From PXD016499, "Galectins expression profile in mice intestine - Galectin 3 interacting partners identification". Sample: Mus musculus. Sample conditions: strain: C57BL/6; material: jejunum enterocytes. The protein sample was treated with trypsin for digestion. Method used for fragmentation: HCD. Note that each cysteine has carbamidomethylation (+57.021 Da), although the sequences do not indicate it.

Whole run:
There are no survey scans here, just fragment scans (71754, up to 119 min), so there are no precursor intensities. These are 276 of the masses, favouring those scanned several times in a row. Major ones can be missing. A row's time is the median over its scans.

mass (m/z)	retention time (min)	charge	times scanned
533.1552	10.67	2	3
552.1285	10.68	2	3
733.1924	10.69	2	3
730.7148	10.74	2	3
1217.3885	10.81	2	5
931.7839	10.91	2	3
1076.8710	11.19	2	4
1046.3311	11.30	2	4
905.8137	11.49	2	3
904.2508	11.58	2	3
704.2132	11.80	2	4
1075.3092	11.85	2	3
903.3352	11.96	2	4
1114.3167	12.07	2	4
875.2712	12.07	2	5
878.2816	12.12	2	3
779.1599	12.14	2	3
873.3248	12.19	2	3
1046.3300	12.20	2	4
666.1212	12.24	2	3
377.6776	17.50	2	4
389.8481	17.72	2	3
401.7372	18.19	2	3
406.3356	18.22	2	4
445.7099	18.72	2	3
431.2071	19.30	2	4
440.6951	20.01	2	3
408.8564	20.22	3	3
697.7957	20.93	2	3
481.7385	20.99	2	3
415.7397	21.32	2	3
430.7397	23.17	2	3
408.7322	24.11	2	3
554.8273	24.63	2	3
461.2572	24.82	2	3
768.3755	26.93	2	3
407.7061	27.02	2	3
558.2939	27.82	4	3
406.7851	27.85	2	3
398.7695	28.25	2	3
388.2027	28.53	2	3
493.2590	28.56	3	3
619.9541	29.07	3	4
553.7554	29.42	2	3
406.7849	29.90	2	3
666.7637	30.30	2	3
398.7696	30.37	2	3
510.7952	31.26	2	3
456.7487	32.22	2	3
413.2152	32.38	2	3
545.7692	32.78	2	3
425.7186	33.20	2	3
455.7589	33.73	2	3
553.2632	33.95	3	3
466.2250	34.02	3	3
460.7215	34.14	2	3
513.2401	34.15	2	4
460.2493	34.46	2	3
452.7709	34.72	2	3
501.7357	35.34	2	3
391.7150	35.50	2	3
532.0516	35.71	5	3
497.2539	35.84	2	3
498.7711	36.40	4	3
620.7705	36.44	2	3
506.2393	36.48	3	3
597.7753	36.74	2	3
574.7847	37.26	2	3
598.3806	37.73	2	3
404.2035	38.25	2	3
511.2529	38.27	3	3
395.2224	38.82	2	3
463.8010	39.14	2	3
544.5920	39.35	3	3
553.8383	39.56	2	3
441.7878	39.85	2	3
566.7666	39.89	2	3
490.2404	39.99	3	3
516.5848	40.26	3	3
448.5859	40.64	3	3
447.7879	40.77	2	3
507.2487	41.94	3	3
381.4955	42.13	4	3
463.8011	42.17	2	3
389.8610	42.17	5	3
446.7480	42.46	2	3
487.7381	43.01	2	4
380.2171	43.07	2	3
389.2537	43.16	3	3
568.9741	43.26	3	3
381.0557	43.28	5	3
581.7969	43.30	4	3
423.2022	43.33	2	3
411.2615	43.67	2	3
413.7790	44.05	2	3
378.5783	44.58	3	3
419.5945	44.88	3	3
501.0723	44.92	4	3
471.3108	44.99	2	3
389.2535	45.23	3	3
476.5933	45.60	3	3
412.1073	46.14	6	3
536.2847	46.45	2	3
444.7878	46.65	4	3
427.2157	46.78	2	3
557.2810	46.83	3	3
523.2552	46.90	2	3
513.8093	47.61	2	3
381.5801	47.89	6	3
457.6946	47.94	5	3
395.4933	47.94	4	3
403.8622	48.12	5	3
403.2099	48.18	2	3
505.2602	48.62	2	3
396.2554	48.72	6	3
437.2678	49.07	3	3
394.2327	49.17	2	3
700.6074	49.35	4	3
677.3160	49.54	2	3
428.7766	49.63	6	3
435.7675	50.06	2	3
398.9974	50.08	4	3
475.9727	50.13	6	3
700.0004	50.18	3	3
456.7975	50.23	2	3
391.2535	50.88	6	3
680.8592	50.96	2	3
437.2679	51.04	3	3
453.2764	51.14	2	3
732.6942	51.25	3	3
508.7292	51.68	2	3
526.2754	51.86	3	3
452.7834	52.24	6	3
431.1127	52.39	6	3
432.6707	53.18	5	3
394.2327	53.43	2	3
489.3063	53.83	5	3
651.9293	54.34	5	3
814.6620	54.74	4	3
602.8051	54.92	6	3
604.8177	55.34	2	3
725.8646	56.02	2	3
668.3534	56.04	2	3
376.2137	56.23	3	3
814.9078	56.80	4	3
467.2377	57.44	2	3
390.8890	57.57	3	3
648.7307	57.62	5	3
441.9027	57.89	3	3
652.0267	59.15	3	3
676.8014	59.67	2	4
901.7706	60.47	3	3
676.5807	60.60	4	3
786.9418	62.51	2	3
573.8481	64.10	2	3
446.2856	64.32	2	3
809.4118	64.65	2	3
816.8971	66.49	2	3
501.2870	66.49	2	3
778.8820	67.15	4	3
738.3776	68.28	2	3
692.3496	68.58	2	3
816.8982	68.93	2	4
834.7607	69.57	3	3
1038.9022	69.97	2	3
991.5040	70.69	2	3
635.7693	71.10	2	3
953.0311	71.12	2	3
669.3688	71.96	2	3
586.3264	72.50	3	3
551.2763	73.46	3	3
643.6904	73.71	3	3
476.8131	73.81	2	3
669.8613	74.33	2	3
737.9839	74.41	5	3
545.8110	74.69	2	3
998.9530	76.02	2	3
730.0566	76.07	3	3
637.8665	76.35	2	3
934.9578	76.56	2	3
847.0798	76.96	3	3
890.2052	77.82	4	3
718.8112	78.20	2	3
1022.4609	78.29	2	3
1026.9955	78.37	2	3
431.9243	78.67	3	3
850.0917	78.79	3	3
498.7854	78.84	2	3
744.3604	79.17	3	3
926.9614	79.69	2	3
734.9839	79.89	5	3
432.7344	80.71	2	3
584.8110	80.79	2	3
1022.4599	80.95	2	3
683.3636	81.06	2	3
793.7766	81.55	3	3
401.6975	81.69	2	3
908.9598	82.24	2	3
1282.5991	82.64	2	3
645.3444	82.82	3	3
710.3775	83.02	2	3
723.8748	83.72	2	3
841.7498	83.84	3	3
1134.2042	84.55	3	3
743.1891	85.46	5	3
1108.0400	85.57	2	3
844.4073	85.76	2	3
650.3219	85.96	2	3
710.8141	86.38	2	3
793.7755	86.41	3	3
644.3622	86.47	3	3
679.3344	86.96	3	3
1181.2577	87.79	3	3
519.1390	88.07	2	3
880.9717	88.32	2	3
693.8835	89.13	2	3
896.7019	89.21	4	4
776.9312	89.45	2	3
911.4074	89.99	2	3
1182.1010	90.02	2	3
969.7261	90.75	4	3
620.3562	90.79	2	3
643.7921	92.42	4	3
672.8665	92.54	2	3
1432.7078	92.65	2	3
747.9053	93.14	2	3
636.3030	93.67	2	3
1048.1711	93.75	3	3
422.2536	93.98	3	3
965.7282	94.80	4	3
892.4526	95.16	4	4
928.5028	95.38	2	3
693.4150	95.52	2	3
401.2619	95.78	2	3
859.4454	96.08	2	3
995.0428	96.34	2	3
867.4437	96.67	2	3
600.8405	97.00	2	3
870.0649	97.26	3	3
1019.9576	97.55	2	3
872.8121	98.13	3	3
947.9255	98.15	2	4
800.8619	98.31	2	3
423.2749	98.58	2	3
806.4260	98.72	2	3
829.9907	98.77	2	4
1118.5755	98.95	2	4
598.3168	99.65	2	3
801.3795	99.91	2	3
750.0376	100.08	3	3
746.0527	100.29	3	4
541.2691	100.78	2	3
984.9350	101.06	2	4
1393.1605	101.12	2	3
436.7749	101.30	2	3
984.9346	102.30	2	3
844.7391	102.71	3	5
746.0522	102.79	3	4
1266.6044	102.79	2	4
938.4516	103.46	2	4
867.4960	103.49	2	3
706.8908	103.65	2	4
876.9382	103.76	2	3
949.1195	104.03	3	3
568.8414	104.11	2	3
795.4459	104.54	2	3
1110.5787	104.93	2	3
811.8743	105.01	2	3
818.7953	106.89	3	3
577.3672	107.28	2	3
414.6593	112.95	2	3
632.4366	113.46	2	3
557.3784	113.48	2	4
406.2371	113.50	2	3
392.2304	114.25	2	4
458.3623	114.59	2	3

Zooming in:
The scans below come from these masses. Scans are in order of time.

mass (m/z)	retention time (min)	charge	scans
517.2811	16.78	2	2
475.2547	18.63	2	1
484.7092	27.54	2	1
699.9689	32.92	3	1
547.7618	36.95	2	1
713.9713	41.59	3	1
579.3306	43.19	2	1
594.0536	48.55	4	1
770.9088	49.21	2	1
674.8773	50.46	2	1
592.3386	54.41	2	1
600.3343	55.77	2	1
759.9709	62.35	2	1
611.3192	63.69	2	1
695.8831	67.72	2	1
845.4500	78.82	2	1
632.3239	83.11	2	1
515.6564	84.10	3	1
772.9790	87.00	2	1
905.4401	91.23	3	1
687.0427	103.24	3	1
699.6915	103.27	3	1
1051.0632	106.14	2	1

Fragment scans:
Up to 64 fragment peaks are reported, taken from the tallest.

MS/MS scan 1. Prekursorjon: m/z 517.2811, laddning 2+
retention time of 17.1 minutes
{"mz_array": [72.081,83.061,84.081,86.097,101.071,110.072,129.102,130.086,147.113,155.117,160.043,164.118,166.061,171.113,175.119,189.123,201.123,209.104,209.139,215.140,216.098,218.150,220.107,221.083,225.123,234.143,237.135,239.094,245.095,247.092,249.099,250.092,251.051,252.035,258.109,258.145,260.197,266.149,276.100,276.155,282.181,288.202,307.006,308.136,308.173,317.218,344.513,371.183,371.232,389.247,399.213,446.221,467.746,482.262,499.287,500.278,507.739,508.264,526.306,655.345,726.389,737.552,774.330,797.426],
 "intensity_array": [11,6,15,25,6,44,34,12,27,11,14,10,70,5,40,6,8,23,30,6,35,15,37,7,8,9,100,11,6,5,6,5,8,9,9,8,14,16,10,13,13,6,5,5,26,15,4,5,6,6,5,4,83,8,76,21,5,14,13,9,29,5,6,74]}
What each peak is: 237.135 = b2; 467.746 = y8²⁺; 797.426 = y7; 110.072 = imm H; 175.119 = y1; 209.139 = a2; 726.389 = y6; 308.173 = b3; 86.097 = imm L/I; 209.104 = internal-HA; 526.306 = y4; 72.081 = imm V; 655.345 = y5; 215.140 = internal-TL; 288.202 = y2; 389.247 = y3; 399.213 = y7²⁺
Candidate: VHAAEHTLR (confident, 99%)

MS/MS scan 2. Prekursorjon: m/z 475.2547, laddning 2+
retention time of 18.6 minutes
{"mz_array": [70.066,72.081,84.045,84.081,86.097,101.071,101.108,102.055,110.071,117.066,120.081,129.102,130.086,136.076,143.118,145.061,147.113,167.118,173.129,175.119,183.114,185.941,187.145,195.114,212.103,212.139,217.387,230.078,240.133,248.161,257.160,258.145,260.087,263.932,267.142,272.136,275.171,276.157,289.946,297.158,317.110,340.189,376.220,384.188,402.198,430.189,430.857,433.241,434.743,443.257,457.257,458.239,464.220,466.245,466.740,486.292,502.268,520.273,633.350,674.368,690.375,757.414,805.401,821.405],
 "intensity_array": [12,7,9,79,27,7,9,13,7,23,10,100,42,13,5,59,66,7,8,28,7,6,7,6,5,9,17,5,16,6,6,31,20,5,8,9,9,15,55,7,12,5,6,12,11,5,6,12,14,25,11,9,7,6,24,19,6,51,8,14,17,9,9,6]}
What each peak is: 129.102 = y1-H2O; 84.081 = imm K-NH3; 147.113 = y1; 130.086 = y1-NH3; 258.145 = y2-H2O; 86.097 = imm L/I; 443.257 = precursor-CH4SO²⁺; 466.740 = precursor-NH3²⁺; 486.292 = y4; 276.157 = y2; 674.368 = y6; 102.055 = imm E; 70.066 = imm P; 402.198 = b7²⁺; 212.139 = b2-CH4SO; 272.136 = b5-H2O²⁺; 84.045 = imm E-H2O; 101.108 = a1; 757.414 = y7-CH4SO; 464.220 = b4; 466.245 = precursor-H2O²⁺; 821.405 = y7; 340.189 = internal-PLE
Candidate: KM(ox)TSPLEK (confident, 99%)

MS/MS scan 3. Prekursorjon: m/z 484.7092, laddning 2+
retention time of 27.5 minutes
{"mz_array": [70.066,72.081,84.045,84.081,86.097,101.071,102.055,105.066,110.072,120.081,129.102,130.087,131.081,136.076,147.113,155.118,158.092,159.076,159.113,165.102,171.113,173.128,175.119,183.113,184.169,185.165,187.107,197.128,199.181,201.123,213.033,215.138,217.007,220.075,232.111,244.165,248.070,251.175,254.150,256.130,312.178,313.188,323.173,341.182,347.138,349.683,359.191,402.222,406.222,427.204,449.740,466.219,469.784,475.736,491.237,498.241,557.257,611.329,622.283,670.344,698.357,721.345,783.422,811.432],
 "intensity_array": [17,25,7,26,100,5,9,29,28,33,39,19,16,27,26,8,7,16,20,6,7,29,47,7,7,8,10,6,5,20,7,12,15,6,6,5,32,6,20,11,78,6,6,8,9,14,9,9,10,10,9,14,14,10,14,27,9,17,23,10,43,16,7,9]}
What each peak is: 175.119 = y1; 248.070 = b2; 72.081 = imm V; 622.283 = y5; 721.345 = y6; 491.237 = y4; 347.138 = b3; 158.092 = y1-NH3; 84.045 = imm Q-NH3; 220.075 = a2; 101.071 = imm Q
Candidate: SCVMMQGR (confident, 98%)

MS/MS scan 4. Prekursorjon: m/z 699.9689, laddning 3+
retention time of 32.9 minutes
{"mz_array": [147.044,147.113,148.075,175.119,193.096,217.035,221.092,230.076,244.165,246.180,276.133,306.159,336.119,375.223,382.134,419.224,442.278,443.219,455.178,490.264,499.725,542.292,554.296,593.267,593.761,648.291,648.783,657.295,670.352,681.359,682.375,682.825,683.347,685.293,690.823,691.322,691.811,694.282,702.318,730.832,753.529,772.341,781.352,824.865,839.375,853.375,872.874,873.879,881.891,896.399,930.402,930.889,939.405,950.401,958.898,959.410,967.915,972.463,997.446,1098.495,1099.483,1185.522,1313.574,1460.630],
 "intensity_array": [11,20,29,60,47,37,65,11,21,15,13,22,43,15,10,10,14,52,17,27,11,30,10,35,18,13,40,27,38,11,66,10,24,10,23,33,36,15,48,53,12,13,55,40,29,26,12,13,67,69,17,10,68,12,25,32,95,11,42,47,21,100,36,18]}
What each peak is: 1185.522 = y10; 967.915 = y18²⁺; 896.399 = y7; 939.405 = y17²⁺; 881.891 = y16²⁺; 221.092 = b2; 175.119 = y1; 781.352 = y13²⁺; 730.832 = y12²⁺; 443.219 = y3; 702.318 = y5; 1098.495 = y9; 193.096 = a2; 336.119 = b3; 997.446 = y8; 648.783 = y11-NH3²⁺; 824.865 = y14²⁺; 1313.574 = y11; 593.267 = y10²⁺; 959.410 = y18-NH3²⁺; 542.292 = y4; 839.375 = y6; 657.295 = y11²⁺; 853.375 = y15²⁺; 958.898 = y18-H2O²⁺; 306.159 = y2; 930.402 = y17-H2O²⁺; 648.291 = y11-H2O²⁺; 276.133 = internal-FQ; 772.341 = y13-H2O²⁺; 230.076 = internal-GDG; 685.293 = y5-NH3; 930.889 = y17-NH3²⁺
Candidate: YGDGGSTFQSTTGHCVHMR (confident, 99%)

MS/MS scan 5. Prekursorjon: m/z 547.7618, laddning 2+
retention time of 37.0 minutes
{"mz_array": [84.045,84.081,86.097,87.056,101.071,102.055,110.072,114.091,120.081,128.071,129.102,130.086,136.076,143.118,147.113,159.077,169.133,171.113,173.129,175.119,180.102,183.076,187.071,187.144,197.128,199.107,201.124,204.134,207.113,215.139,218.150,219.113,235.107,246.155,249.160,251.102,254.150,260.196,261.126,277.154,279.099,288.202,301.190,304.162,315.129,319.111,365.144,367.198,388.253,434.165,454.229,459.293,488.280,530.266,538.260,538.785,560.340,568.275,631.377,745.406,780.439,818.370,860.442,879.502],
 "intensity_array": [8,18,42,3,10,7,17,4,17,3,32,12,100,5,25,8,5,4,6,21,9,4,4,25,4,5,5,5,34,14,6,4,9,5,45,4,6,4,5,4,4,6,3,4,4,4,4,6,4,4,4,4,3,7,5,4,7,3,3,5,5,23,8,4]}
What each peak is: 136.076 = imm Y; 249.160 = a2; 86.097 = imm L/I; 129.102 = y1-H2O; 147.113 = y1; 818.370 = y7; 84.081 = imm K-NH3; 130.086 = y1-NH3; 367.198 = y3; 204.134 = y2; 365.144 = internal-SYN; 454.229 = y4; 277.154 = b2; 568.275 = y5; 87.056 = imm N
Candidate: YISYNSYGK (confident, 99%)

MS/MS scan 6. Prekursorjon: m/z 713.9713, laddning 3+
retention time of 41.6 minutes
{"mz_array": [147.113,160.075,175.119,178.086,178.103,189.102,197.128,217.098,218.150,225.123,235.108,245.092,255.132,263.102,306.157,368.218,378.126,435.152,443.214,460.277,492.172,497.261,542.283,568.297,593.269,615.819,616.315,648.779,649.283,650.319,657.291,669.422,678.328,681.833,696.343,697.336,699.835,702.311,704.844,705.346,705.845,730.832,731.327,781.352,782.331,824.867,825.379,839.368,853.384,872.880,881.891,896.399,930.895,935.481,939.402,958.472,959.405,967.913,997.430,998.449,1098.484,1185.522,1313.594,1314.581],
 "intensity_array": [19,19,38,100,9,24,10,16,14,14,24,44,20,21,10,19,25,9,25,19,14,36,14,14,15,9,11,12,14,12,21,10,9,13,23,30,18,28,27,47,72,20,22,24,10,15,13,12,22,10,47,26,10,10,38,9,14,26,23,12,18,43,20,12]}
Relative to scan 4, this peptide measures about 42.01 Da heavier. Shared peaks include scan 4's y11²⁺, y12²⁺, y13²⁺, y14²⁺, y15²⁺, y16²⁺, y17²⁺ and y18²⁺. Moved by the same mass: scan 4's b2 to 263.102, b3 to 378.126.
What each peak is: 178.086 = a1; 881.891 = y16²⁺; 245.092 = b2-H2O; 1185.522 = y10; 939.402 = y17²⁺; 175.119 = y1; 702.311 = y5; 967.913 = y18²⁺; 896.399 = y7; 443.214 = y3; 378.126 = b3; 235.108 = a2; 781.352 = y13²⁺; 997.430 = y8; 853.384 = y15²⁺; 731.327 = y12²⁺ iso1; 263.102 = b2; 657.291 = y11²⁺; 1313.594 = y11; 730.832 = y12²⁺; 1098.484 = y9; 593.269 = y10²⁺; 824.867 = y14²⁺; 542.283 = y4; 959.405 = y18-NH3²⁺; 649.283 = y11-NH3²⁺ iso1; 492.172 = b5; 839.368 = y6; 648.779 = y11-NH3²⁺; 930.895 = y17-NH3²⁺; 872.880 = y16-H2O²⁺; 306.157 = y2; 435.152 = b4
Candidate: (ac)-YGDGGSTFQSTTGHCVHMR (probable, 85%); alternatively another sequence or form (unlikely, 15%)

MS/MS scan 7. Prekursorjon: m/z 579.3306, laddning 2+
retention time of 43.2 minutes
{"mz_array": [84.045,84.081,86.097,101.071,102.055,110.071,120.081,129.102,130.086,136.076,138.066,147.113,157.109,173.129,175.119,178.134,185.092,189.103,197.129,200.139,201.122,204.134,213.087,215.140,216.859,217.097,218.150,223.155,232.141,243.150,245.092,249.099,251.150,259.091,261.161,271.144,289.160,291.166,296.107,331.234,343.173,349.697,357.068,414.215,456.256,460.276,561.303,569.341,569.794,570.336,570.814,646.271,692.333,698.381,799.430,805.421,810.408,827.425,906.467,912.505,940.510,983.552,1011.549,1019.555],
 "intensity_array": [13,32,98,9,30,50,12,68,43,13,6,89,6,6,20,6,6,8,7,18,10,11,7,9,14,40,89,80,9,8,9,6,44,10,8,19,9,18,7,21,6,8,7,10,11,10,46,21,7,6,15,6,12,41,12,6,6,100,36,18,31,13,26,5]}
What each peak is: 827.425 = b7; 86.097 = imm L/I; 147.113 = y1; 218.150 = y2; 129.102 = y1-H2O; 130.086 = y1-NH3; 698.381 = b6; 84.081 = imm K-NH3; 940.510 = b8; 102.055 = imm E; 1011.549 = b9; 331.234 = y3; 569.341 = b5; 200.139 = y2-H2O; 570.814 = precursor-NH3²⁺; 84.045 = imm E-H2O; 983.552 = a9; 799.430 = a7; 456.256 = b4; 460.276 = y4; 259.091 = internal-EE; 201.122 = y2-NH3; 414.215 = b7²⁺; 349.697 = b6²⁺; 343.173 = b3
Candidate: RGEILEEIAK (confident, 99%)

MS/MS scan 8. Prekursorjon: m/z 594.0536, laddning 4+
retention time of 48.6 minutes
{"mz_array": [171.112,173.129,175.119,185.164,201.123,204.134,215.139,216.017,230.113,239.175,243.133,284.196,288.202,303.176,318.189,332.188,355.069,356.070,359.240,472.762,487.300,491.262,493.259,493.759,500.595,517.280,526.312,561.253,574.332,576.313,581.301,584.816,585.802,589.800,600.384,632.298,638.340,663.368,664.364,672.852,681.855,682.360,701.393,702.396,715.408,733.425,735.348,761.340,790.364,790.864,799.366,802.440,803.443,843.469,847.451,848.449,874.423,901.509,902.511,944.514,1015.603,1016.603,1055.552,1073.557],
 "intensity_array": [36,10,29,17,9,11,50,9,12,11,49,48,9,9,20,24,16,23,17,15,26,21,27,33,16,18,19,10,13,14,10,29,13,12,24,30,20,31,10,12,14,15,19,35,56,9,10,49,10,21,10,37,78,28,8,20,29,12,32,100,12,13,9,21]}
What each peak is: 761.340 = y7; 663.368 = b5; 632.298 = y6; 175.119 = y1; 874.423 = y8; 332.188 = b5²⁺; 790.864 = y14-NH3²⁺; 638.340 = b10²⁺; 526.312 = b4; 517.280 = b8²⁺; 500.595 = b12³⁺; 682.360 = b11²⁺ iso1; 681.855 = b11²⁺; 672.852 = b11-H2O²⁺; 589.800 = precursor-NH3⁴⁺; 790.364 = y14-H2O²⁺; 735.348 = y13²⁺; 581.301 = b14³⁺; 561.253 = y5; 799.366 = y14²⁺; 303.176 = y3
Candidate: RLQQHIQELESHLEAEEGAR (confident, 99%)
Looks chimeric with: IETQDIQALR (2+, m/z 593.82): 243.133 = b2; 288.202 = y2; 359.240 = y3; 487.300 = y4; 600.384 = y5; 715.408 = y6; 843.469 = y7; 944.514 = y8; 1073.557 = y9

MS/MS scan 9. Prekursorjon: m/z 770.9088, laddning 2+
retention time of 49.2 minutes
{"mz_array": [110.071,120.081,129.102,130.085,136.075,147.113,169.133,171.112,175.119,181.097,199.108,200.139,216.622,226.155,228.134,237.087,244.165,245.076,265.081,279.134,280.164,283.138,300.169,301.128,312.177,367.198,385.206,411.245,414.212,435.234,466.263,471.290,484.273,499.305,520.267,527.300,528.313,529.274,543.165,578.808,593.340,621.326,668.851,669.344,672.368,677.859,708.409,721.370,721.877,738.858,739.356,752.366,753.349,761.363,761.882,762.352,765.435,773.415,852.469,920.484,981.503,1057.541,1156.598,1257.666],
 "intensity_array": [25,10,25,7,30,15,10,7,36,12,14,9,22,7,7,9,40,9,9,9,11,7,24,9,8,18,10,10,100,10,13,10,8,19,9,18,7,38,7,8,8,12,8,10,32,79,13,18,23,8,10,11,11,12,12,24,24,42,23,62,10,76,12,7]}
What each peak is: 677.859 = y12²⁺; 1057.541 = y9; 920.484 = y8; 773.415 = y7; 529.274 = y9²⁺; 175.119 = y1; 672.368 = y6; 110.071 = imm H; 721.877 = y13²⁺ iso1; 721.370 = y13²⁺; 367.198 = b4-H2O; 199.108 = internal-PT; 466.263 = b5-H2O; 621.326 = b6; 1156.598 = y10; 181.097 = internal-PT-H2O; 669.344 = y12-NH3²⁺; 120.081 = imm F; 435.234 = b8²⁺; 385.206 = b4; 520.267 = y9-H2O²⁺; 578.808 = y10²⁺; 484.273 = b5; 668.851 = y12-H2O²⁺; 593.340 = a6; 171.112 = internal-PT-CO; 1257.666 = y11
Candidate: VSPTVHFTPAEISR (confident, 99%)

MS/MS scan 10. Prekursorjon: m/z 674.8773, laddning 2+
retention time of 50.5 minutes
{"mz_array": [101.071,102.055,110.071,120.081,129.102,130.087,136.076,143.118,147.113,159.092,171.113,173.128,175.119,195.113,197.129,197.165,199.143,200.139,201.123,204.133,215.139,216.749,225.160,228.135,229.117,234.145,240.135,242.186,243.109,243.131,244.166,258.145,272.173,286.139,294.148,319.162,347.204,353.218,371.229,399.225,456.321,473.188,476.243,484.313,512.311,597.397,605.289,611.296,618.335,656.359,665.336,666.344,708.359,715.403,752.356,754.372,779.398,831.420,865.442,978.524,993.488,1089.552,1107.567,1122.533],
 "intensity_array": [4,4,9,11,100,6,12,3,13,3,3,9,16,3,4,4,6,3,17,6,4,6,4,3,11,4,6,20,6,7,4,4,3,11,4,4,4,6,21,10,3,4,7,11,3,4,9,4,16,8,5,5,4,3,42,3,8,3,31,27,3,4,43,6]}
What each peak is: 1107.567 = y9; 752.356 = y6; 865.442 = y7; 978.524 = y8; 371.229 = b3; 242.186 = b2; 618.335 = y10²⁺; 175.119 = y1; 120.081 = imm F; 484.313 = b4; 605.289 = y5; 476.243 = y4; 240.135 = internal-KE-H2O; 353.218 = b3-H2O; 225.160 = b2-NH3; 597.397 = b5; 102.055 = imm E; 258.145 = internal-KE; 347.204 = y3; 1089.552 = y9-H2O; 456.321 = a4
Candidate: LKELIFEETAR (confident, 99%)
Looks chimeric with: VEEDVASDLVM(ox)K (2+, m/z 675.83): 147.113 = y1; 229.117 = b2; 294.148 = y2; 473.188 = b4; 708.359 = y6; 779.398 = y7; 993.488 = y9; 1122.533 = y10

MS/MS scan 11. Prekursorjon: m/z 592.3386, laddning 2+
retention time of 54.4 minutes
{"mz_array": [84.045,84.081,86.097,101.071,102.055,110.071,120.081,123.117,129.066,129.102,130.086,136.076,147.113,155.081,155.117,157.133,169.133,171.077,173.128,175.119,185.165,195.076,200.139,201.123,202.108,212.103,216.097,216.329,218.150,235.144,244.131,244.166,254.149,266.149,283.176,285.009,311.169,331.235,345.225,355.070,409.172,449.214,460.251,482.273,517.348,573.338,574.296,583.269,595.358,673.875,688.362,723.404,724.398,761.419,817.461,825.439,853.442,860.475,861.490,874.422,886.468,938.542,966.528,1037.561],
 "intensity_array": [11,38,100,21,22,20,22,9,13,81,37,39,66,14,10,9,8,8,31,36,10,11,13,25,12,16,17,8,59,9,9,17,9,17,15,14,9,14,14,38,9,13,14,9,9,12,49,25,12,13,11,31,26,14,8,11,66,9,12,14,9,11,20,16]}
What each peak is: 86.097 = imm L/I; 129.102 = y1-H2O; 147.113 = y1; 853.442 = b7; 218.150 = y2; 84.081 = imm K-NH3; 130.086 = y1-NH3; 724.398 = b6; 201.123 = y2-NH3; 102.055 = imm E; 966.528 = b8; 1037.561 = b9; 331.235 = y3; 200.139 = y2-H2O; 595.358 = b5; 84.045 = imm E-H2O; 482.273 = b4
Candidate: (+26)-RGEILEEIAK (possible, 45%); alternatively another sequence or form (possible, 55%)

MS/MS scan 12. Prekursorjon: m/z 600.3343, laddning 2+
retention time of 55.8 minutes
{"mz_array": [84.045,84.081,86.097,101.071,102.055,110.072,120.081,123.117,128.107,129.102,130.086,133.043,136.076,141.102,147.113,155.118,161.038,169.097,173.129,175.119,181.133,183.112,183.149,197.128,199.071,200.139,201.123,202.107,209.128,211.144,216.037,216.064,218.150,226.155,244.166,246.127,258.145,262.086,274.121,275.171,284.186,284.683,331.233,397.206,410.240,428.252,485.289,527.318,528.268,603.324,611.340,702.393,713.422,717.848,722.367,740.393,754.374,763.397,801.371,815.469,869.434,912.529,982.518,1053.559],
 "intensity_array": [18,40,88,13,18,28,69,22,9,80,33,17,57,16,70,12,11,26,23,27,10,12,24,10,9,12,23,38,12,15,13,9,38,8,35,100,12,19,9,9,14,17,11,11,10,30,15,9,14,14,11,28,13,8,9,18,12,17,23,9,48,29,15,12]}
Compared with scan 7, this peptide measures about 42.01 Da heavier. Shared peaks include that scan's y1, y2 and y3. Shifted by that mass: scan 7's b6 to 740.393, b7 to 869.434, b8 to 982.518, b9 to 1053.559.
What each peak is: 86.097 = imm L/I; 129.102 = y1-H2O; 147.113 = y1; 869.434 = b7; 84.081 = imm K-NH3; 218.150 = y2; 130.086 = y1-NH3; 201.123 = y2-NH3; 84.045 = imm E-H2O; 740.393 = b6; 102.055 = imm E; 982.518 = b8; 200.139 = y2-H2O; 1053.559 = b9; 331.233 = y3
Candidate: (ac)-RGEILEEIAK (likely, 65%); alternatively another sequence or form (unlikely, 35%)

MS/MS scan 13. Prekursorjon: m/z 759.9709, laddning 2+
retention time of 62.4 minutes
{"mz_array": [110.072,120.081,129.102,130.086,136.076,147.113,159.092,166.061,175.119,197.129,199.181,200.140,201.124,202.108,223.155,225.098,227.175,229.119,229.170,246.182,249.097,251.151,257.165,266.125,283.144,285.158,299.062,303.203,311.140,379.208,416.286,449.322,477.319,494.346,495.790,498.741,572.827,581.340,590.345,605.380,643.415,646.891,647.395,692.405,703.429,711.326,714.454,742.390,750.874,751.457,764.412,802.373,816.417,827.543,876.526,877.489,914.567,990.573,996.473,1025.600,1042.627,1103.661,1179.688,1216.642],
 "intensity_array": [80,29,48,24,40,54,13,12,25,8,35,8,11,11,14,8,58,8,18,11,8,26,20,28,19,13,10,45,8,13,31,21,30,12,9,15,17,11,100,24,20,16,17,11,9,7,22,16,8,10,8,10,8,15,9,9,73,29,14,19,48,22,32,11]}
What each peak is: 590.345 = y12²⁺; 110.072 = imm H; 914.567 = y10; 227.175 = b2; 147.113 = y1; 1042.627 = y11; 129.102 = y1-H2O; 303.203 = y3; 199.181 = a2; 1179.688 = y12; 416.286 = y4; 477.319 = b4; 990.573 = b10; 266.125 = internal-HQ; 251.151 = internal-IH; 130.086 = y1-NH3; 605.380 = b5; 714.454 = y8; 1103.661 = b11; 449.322 = a4; 643.415 = y7; 1025.600 = y11-NH3; 647.395 = y13²⁺ iso1; 646.891 = y13²⁺; 827.543 = y9; 223.155 = internal-IH-CO; 379.208 = internal-IHQ; 246.182 = y2; 581.340 = y12-H2O²⁺; 201.124 = internal-SL; 692.405 = b6; 751.457 = precursor-NH3²⁺; 876.526 = b8; 495.790 = b10²⁺; 703.429 = y14²⁺
Candidate: LLIHQSLAGGIIGVK (confident, 99%)

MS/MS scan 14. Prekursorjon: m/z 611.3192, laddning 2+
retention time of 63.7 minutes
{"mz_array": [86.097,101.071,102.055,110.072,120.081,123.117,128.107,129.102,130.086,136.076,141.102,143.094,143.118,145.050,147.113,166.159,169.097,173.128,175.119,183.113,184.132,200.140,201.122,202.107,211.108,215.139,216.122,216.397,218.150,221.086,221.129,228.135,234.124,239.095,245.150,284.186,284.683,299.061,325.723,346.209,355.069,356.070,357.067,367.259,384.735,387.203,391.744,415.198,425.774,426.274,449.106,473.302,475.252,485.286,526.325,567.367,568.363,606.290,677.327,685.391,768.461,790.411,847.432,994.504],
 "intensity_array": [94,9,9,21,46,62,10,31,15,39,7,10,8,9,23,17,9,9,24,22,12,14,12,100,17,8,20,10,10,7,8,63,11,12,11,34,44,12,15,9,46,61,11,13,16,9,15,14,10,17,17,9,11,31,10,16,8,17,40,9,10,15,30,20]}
What each peak is: 86.097 = imm L/I; 228.135 = b2; 120.081 = imm F; 677.327 = y6; 129.102 = y1-H2O; 847.432 = y8; 147.113 = y1; 994.504 = y9; 606.290 = y5; 211.108 = b2-NH3; 130.086 = y1-NH3; 790.411 = y7; 415.198 = b4-NH3; 200.140 = a2; 201.122 = y2-NH3; 475.252 = y4; 218.150 = y2; 102.055 = imm E; 346.209 = y3; 101.071 = imm Q
Candidate: LNFGLAMEQAK (confident, 99%)

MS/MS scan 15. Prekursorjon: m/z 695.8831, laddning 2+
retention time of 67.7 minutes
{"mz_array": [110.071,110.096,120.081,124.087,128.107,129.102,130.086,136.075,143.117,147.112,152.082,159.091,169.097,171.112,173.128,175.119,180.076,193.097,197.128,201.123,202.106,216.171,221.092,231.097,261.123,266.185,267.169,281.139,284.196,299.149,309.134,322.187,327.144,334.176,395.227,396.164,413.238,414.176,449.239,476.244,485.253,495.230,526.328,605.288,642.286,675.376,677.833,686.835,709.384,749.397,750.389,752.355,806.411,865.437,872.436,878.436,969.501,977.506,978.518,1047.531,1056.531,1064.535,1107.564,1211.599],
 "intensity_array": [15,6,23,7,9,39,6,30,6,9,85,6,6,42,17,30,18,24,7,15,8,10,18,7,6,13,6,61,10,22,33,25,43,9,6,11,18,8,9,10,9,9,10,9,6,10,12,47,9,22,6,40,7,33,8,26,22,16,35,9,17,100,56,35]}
Against scan 10, the neutral mass is about 42.01 Da heavier. The peaks in common include scan 10's y1, y4, y5, y6, y7, y8 and y9. Moved by the same mass: that scan's b2 to 284.196, b3 to 413.238, b4 to 526.328.
What each peak is: 1107.564 = y9; 752.355 = y6; 978.518 = y8; 865.437 = y7; 175.119 = y1; 120.081 = imm F; 413.238 = b3; 266.185 = b2-H2O; 284.196 = b2; 476.244 = y4; 526.328 = b4; 605.288 = y5; 128.107 = a1; 395.227 = b3-H2O; 267.169 = b2-NH3
Candidate: (ac)-LKELIFEETAR (probable, 85%); alternatively another sequence or form (unlikely, 15%)

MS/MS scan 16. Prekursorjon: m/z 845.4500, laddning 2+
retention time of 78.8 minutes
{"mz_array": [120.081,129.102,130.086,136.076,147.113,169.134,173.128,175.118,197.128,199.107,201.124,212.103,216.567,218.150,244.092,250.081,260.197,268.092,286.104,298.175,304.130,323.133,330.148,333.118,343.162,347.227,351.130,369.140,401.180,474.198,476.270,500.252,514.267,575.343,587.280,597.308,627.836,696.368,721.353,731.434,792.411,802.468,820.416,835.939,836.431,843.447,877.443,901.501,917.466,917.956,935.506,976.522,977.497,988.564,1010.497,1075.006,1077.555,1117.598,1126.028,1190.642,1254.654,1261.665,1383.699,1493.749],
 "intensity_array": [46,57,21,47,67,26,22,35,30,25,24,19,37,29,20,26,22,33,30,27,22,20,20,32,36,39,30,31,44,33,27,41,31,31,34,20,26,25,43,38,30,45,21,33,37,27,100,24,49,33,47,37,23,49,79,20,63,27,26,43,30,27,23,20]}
What each peak is: 877.443 = y9; 147.113 = y1; 1077.555 = y11; 129.102 = y1-H2O; 721.353 = y7; 1190.642 = y12; 500.252 = b5; 514.267 = internal-PTMAL; 197.128 = b2; 218.150 = y2; 298.175 = b3; 169.134 = a2; 696.368 = b7-H2O; 201.124 = y2-NH3; 304.130 = internal-TMA; 130.086 = y1-NH3; 820.416 = y8; 330.148 = internal-PTM
Candidate: VPTMALTVGVGTVMDAK (confident, 99%)

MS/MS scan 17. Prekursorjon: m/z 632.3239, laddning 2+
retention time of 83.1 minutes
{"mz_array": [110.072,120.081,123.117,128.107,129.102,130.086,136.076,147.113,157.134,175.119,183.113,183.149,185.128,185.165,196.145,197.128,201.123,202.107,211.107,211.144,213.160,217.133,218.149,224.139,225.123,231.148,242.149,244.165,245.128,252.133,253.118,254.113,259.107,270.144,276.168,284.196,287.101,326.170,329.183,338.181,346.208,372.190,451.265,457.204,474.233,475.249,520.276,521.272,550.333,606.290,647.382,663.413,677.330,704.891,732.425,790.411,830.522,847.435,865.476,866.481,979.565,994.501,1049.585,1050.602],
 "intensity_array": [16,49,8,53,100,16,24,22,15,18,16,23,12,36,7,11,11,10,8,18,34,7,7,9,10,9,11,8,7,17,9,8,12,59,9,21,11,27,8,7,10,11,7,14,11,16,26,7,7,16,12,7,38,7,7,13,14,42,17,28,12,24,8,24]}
Compared with scan 14, this peptide measures about 42.01 Da heavier. The peaks in common include that scan's y2, y3, y4, y5, y6, y7, y8 and y9. Moved by the same mass: that scan's b2 to 270.144.
What each peak is: 129.102 = y1-H2O; 270.144 = b2; 128.107 = a1; 120.081 = imm F; 847.435 = y8; 677.330 = y6; 994.501 = y9; 147.113 = y1; 252.133 = b2-H2O; 130.086 = y1-NH3; 606.290 = y5; 475.249 = y4; 457.204 = b4-NH3; 790.411 = y7; 242.149 = a2; 474.233 = b4; 201.123 = y2-NH3; 346.208 = y3; 253.118 = b2-NH3; 329.183 = y3-NH3; 218.149 = y2
Candidate: (ac)-LNFGLAMEQAK (likely, 80%); alternatively another sequence or form (unlikely, 20%)

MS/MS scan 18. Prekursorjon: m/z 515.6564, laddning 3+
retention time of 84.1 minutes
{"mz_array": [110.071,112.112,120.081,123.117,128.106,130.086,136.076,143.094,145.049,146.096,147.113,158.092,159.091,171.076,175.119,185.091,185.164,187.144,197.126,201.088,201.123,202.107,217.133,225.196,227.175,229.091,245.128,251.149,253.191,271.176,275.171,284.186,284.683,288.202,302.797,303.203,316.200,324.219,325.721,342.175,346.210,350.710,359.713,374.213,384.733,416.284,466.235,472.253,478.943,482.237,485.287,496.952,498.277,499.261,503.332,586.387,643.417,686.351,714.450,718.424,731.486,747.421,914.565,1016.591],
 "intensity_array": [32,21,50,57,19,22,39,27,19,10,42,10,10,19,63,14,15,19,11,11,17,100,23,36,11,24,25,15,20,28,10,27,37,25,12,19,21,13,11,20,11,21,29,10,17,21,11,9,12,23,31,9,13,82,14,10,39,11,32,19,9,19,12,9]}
Relative to scan 13, this peptide measures about 26.02 Da heavier. Recurring here: that scan's y1, y3, y4, y7, y8 and y10. Moved by the same mass: that scan's b2 to 253.191, b4 to 503.332, b6 to 718.424, b10 to 1016.591.
What each peak is: 147.113 = y1; 643.417 = y7; 225.196 = a2; 714.450 = y8; 110.071 = imm H; 359.713 = b6²⁺; 130.086 = y1-NH3; 112.112 = a1; 416.284 = y4; 316.200 = b5²⁺; 350.710 = b6-H2O²⁺; 253.191 = b2; 303.203 = y3; 718.424 = b6; 503.332 = b4; 914.565 = y10; 586.387 = y6; 1016.591 = b10
Candidate: (+26)-LLIHQSLAGGIIGVK (probable, 85%); alternatively another sequence or form (unlikely, 15%)

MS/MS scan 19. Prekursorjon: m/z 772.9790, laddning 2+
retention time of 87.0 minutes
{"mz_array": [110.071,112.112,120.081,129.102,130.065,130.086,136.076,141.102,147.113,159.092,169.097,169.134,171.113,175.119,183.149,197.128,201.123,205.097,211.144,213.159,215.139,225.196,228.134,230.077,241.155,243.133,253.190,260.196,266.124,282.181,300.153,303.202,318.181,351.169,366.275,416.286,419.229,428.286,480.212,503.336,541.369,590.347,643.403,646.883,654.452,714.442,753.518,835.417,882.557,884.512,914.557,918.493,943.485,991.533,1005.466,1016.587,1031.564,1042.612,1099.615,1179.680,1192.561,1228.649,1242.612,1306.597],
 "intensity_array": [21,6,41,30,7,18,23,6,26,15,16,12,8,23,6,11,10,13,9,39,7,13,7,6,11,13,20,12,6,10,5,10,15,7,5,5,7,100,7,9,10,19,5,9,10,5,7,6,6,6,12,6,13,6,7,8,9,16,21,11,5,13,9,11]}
Same neutral mass as scan 18, at another charge, but 3 min later. Shared peaks include scan 18's b4, b10, y1, y3, y4, y7, y8 and y10.
What each peak is: 129.102 = y1-H2O; 147.113 = y1; 110.071 = imm H; 253.190 = b2; 590.347 = y12²⁺; 130.086 = y1-NH3; 1042.612 = y11; 225.196 = a2; 914.557 = y10; 1179.680 = y12; 303.202 = y3; 503.336 = b4; 646.883 = y13²⁺; 1016.587 = b10; 228.134 = internal-GGI; 112.112 = a1; 643.403 = y7; 416.286 = y4; 366.275 = b3; 714.442 = y8
Candidate: (+26)-LLIHQSLAGGIIGVK (probable, 85%); alternatively another sequence or form (unlikely, 15%)

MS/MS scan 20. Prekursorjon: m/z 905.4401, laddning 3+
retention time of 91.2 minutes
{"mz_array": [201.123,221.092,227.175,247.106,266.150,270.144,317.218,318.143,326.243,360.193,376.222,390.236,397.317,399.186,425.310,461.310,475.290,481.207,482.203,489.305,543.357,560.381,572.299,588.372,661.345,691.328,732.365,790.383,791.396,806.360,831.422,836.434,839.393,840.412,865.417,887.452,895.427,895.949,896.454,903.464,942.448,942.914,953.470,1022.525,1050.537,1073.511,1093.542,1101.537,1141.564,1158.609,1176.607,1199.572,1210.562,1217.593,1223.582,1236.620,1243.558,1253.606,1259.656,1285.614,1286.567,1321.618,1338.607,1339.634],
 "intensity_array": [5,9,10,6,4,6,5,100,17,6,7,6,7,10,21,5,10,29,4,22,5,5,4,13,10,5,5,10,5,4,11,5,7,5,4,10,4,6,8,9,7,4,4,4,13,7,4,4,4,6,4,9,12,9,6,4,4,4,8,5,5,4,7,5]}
What each peak is: 1050.537 = y9; 1210.562 = y10; 831.422 = b7; 661.345 = y6; 790.383 = y7; 903.464 = y8; 1338.607 = y11; 942.448 = y16²⁺; 732.365 = b6; 317.218 = y3; 1321.618 = y11-NH3
Candidate: LYQQAQVPSVDFQCFLETNEGLK (probable, 90%)

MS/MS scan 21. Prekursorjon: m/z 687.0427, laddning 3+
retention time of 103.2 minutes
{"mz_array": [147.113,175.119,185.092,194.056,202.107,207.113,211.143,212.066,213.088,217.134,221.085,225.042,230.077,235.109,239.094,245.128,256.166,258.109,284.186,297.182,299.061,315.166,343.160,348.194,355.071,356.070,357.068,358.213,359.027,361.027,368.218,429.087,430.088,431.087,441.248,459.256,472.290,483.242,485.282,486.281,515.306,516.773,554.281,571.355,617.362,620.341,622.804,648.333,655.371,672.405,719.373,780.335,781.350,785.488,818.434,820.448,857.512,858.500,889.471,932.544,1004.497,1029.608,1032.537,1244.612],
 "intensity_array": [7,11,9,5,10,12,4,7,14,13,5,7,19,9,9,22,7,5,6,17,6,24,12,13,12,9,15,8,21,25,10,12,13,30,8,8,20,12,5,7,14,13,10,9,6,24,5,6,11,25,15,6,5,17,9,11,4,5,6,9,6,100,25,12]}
What each peak is: 1032.537 = y10; 620.341 = y6; 516.773 = y10²⁺; 348.194 = b3; 207.113 = a2; 1244.612 = y12; 820.448 = y8; 235.109 = b2; 358.213 = y7-H2O²⁺; 147.113 = y1; 617.362 = b6; 622.804 = y12²⁺
Candidate: SFLIGVVVPDPDSLPSFAAK (probable, 90%)

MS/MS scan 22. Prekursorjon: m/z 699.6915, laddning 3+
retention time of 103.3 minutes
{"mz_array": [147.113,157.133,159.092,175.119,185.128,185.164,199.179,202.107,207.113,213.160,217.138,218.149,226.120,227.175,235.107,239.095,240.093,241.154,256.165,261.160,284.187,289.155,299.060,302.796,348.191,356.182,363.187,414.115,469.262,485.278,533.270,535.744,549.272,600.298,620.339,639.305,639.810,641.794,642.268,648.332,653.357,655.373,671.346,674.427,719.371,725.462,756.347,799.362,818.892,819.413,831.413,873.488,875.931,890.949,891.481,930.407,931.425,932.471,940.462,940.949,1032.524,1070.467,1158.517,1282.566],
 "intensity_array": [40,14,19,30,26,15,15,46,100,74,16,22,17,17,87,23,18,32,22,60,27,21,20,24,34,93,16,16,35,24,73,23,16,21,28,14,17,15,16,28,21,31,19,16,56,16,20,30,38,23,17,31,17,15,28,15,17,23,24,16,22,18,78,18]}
What each peak is: 207.113 = a2; 235.107 = b2; 147.113 = y1; 818.892 = y16²⁺; 348.191 = b3; 620.339 = y6; 535.744 = y10²⁺; 218.149 = y2; 256.165 = internal-GVV; 1070.467 = y10; 1282.566 = y12
Candidate: SFLIGVVVPDPDSLPSFAAK with a calcium ion in place of two protons (+37.947 Da); the site is not settled (possible, 40%); alternatively another sequence or form (possible, 60%)

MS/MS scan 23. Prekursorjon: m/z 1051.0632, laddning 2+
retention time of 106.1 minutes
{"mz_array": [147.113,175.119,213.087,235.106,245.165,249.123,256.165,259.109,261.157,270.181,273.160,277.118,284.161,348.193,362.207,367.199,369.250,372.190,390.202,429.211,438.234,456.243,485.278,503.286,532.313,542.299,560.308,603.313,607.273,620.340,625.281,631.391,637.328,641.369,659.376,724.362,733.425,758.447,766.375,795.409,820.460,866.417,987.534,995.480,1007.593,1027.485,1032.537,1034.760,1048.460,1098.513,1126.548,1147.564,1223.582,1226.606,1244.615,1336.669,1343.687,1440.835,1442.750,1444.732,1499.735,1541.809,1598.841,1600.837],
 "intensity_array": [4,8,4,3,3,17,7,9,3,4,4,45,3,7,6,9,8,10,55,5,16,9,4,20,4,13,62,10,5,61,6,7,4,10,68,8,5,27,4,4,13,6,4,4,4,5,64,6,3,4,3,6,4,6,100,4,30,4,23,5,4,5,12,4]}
Against scan 21, the neutral mass is about 42.01 Da heavier. Recurring here: scan 21's y1, y6, y8, y10 and y12. Moved by the same mass: that scan's b2 to 277.118, b3 to 390.202, b6 to 659.376.
What each peak is: 1244.615 = y12; 659.376 = b6; 1032.537 = y10; 560.308 = b5; 620.340 = y6; 390.202 = b3; 277.118 = b2; 1343.687 = y13; 758.447 = b7; 1442.750 = y14; 503.286 = b4; 249.123 = a2; 542.299 = b5-H2O; 820.460 = y8; 1598.841 = y16; 641.369 = b6-H2O; 603.313 = y6-NH3; 372.190 = b3-H2O; 259.109 = b2-H2O; 369.250 = internal-IGVV; 256.165 = internal-GVV; 362.207 = a3; 625.281 = internal-PDPDSL; 1147.564 = y11; 1226.606 = y12-H2O; 1541.809 = y15; 733.425 = y7; 147.113 = y1; 270.181 = internal-IGV; 485.278 = b4-H2O; 532.313 = a5; 213.087 = internal-PD; 235.106 = internal-SF
Candidate: (ac)-SFLIGVVVPDPDSLPSFAAK (probable, 90%)

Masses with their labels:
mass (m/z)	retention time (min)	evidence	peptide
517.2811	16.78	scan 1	VHAAEHTLR
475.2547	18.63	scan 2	KM(ox)TSPLEK
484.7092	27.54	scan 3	SCVMMQGR
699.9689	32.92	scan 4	YGDGGSTFQSTTGHCVHMR
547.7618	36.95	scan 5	YISYNSYGK
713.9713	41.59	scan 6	(ac)-YGDGGSTFQSTTGHCVHMR
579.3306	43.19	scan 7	RGEILEEIAK
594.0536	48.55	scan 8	RLQQHIQELESHLEAEEGAR
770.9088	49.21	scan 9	VSPTVHFTPAEISR
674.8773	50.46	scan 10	LKELIFEETAR
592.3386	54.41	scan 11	(+26)-RGEILEEIAK (only a guess)
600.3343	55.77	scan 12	(ac)-RGEILEEIAK (uncertain)
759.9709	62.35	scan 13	LLIHQSLAGGIIGVK
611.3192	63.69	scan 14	LNFGLAMEQAK
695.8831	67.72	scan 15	(ac)-LKELIFEETAR
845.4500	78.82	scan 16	VPTMALTVGVGTVMDAK
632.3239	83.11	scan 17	(ac)-LNFGLAMEQAK (uncertain)
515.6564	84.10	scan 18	(+26)-LLIHQSLAGGIIGVK
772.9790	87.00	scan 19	(+26)-LLIHQSLAGGIIGVK
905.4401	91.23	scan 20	LYQQAQVPSVDFQCFLETNEGLK
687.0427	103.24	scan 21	SFLIGVVVPDPDSLPSFAAK
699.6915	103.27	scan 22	SFLIGVVVPDPDSLPSFAAK plus a calcium ion in place of two protons (+37.947 Da), site not determined (only a guess)
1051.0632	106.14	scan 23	(ac)-SFLIGVVVPDPDSLPSFAAK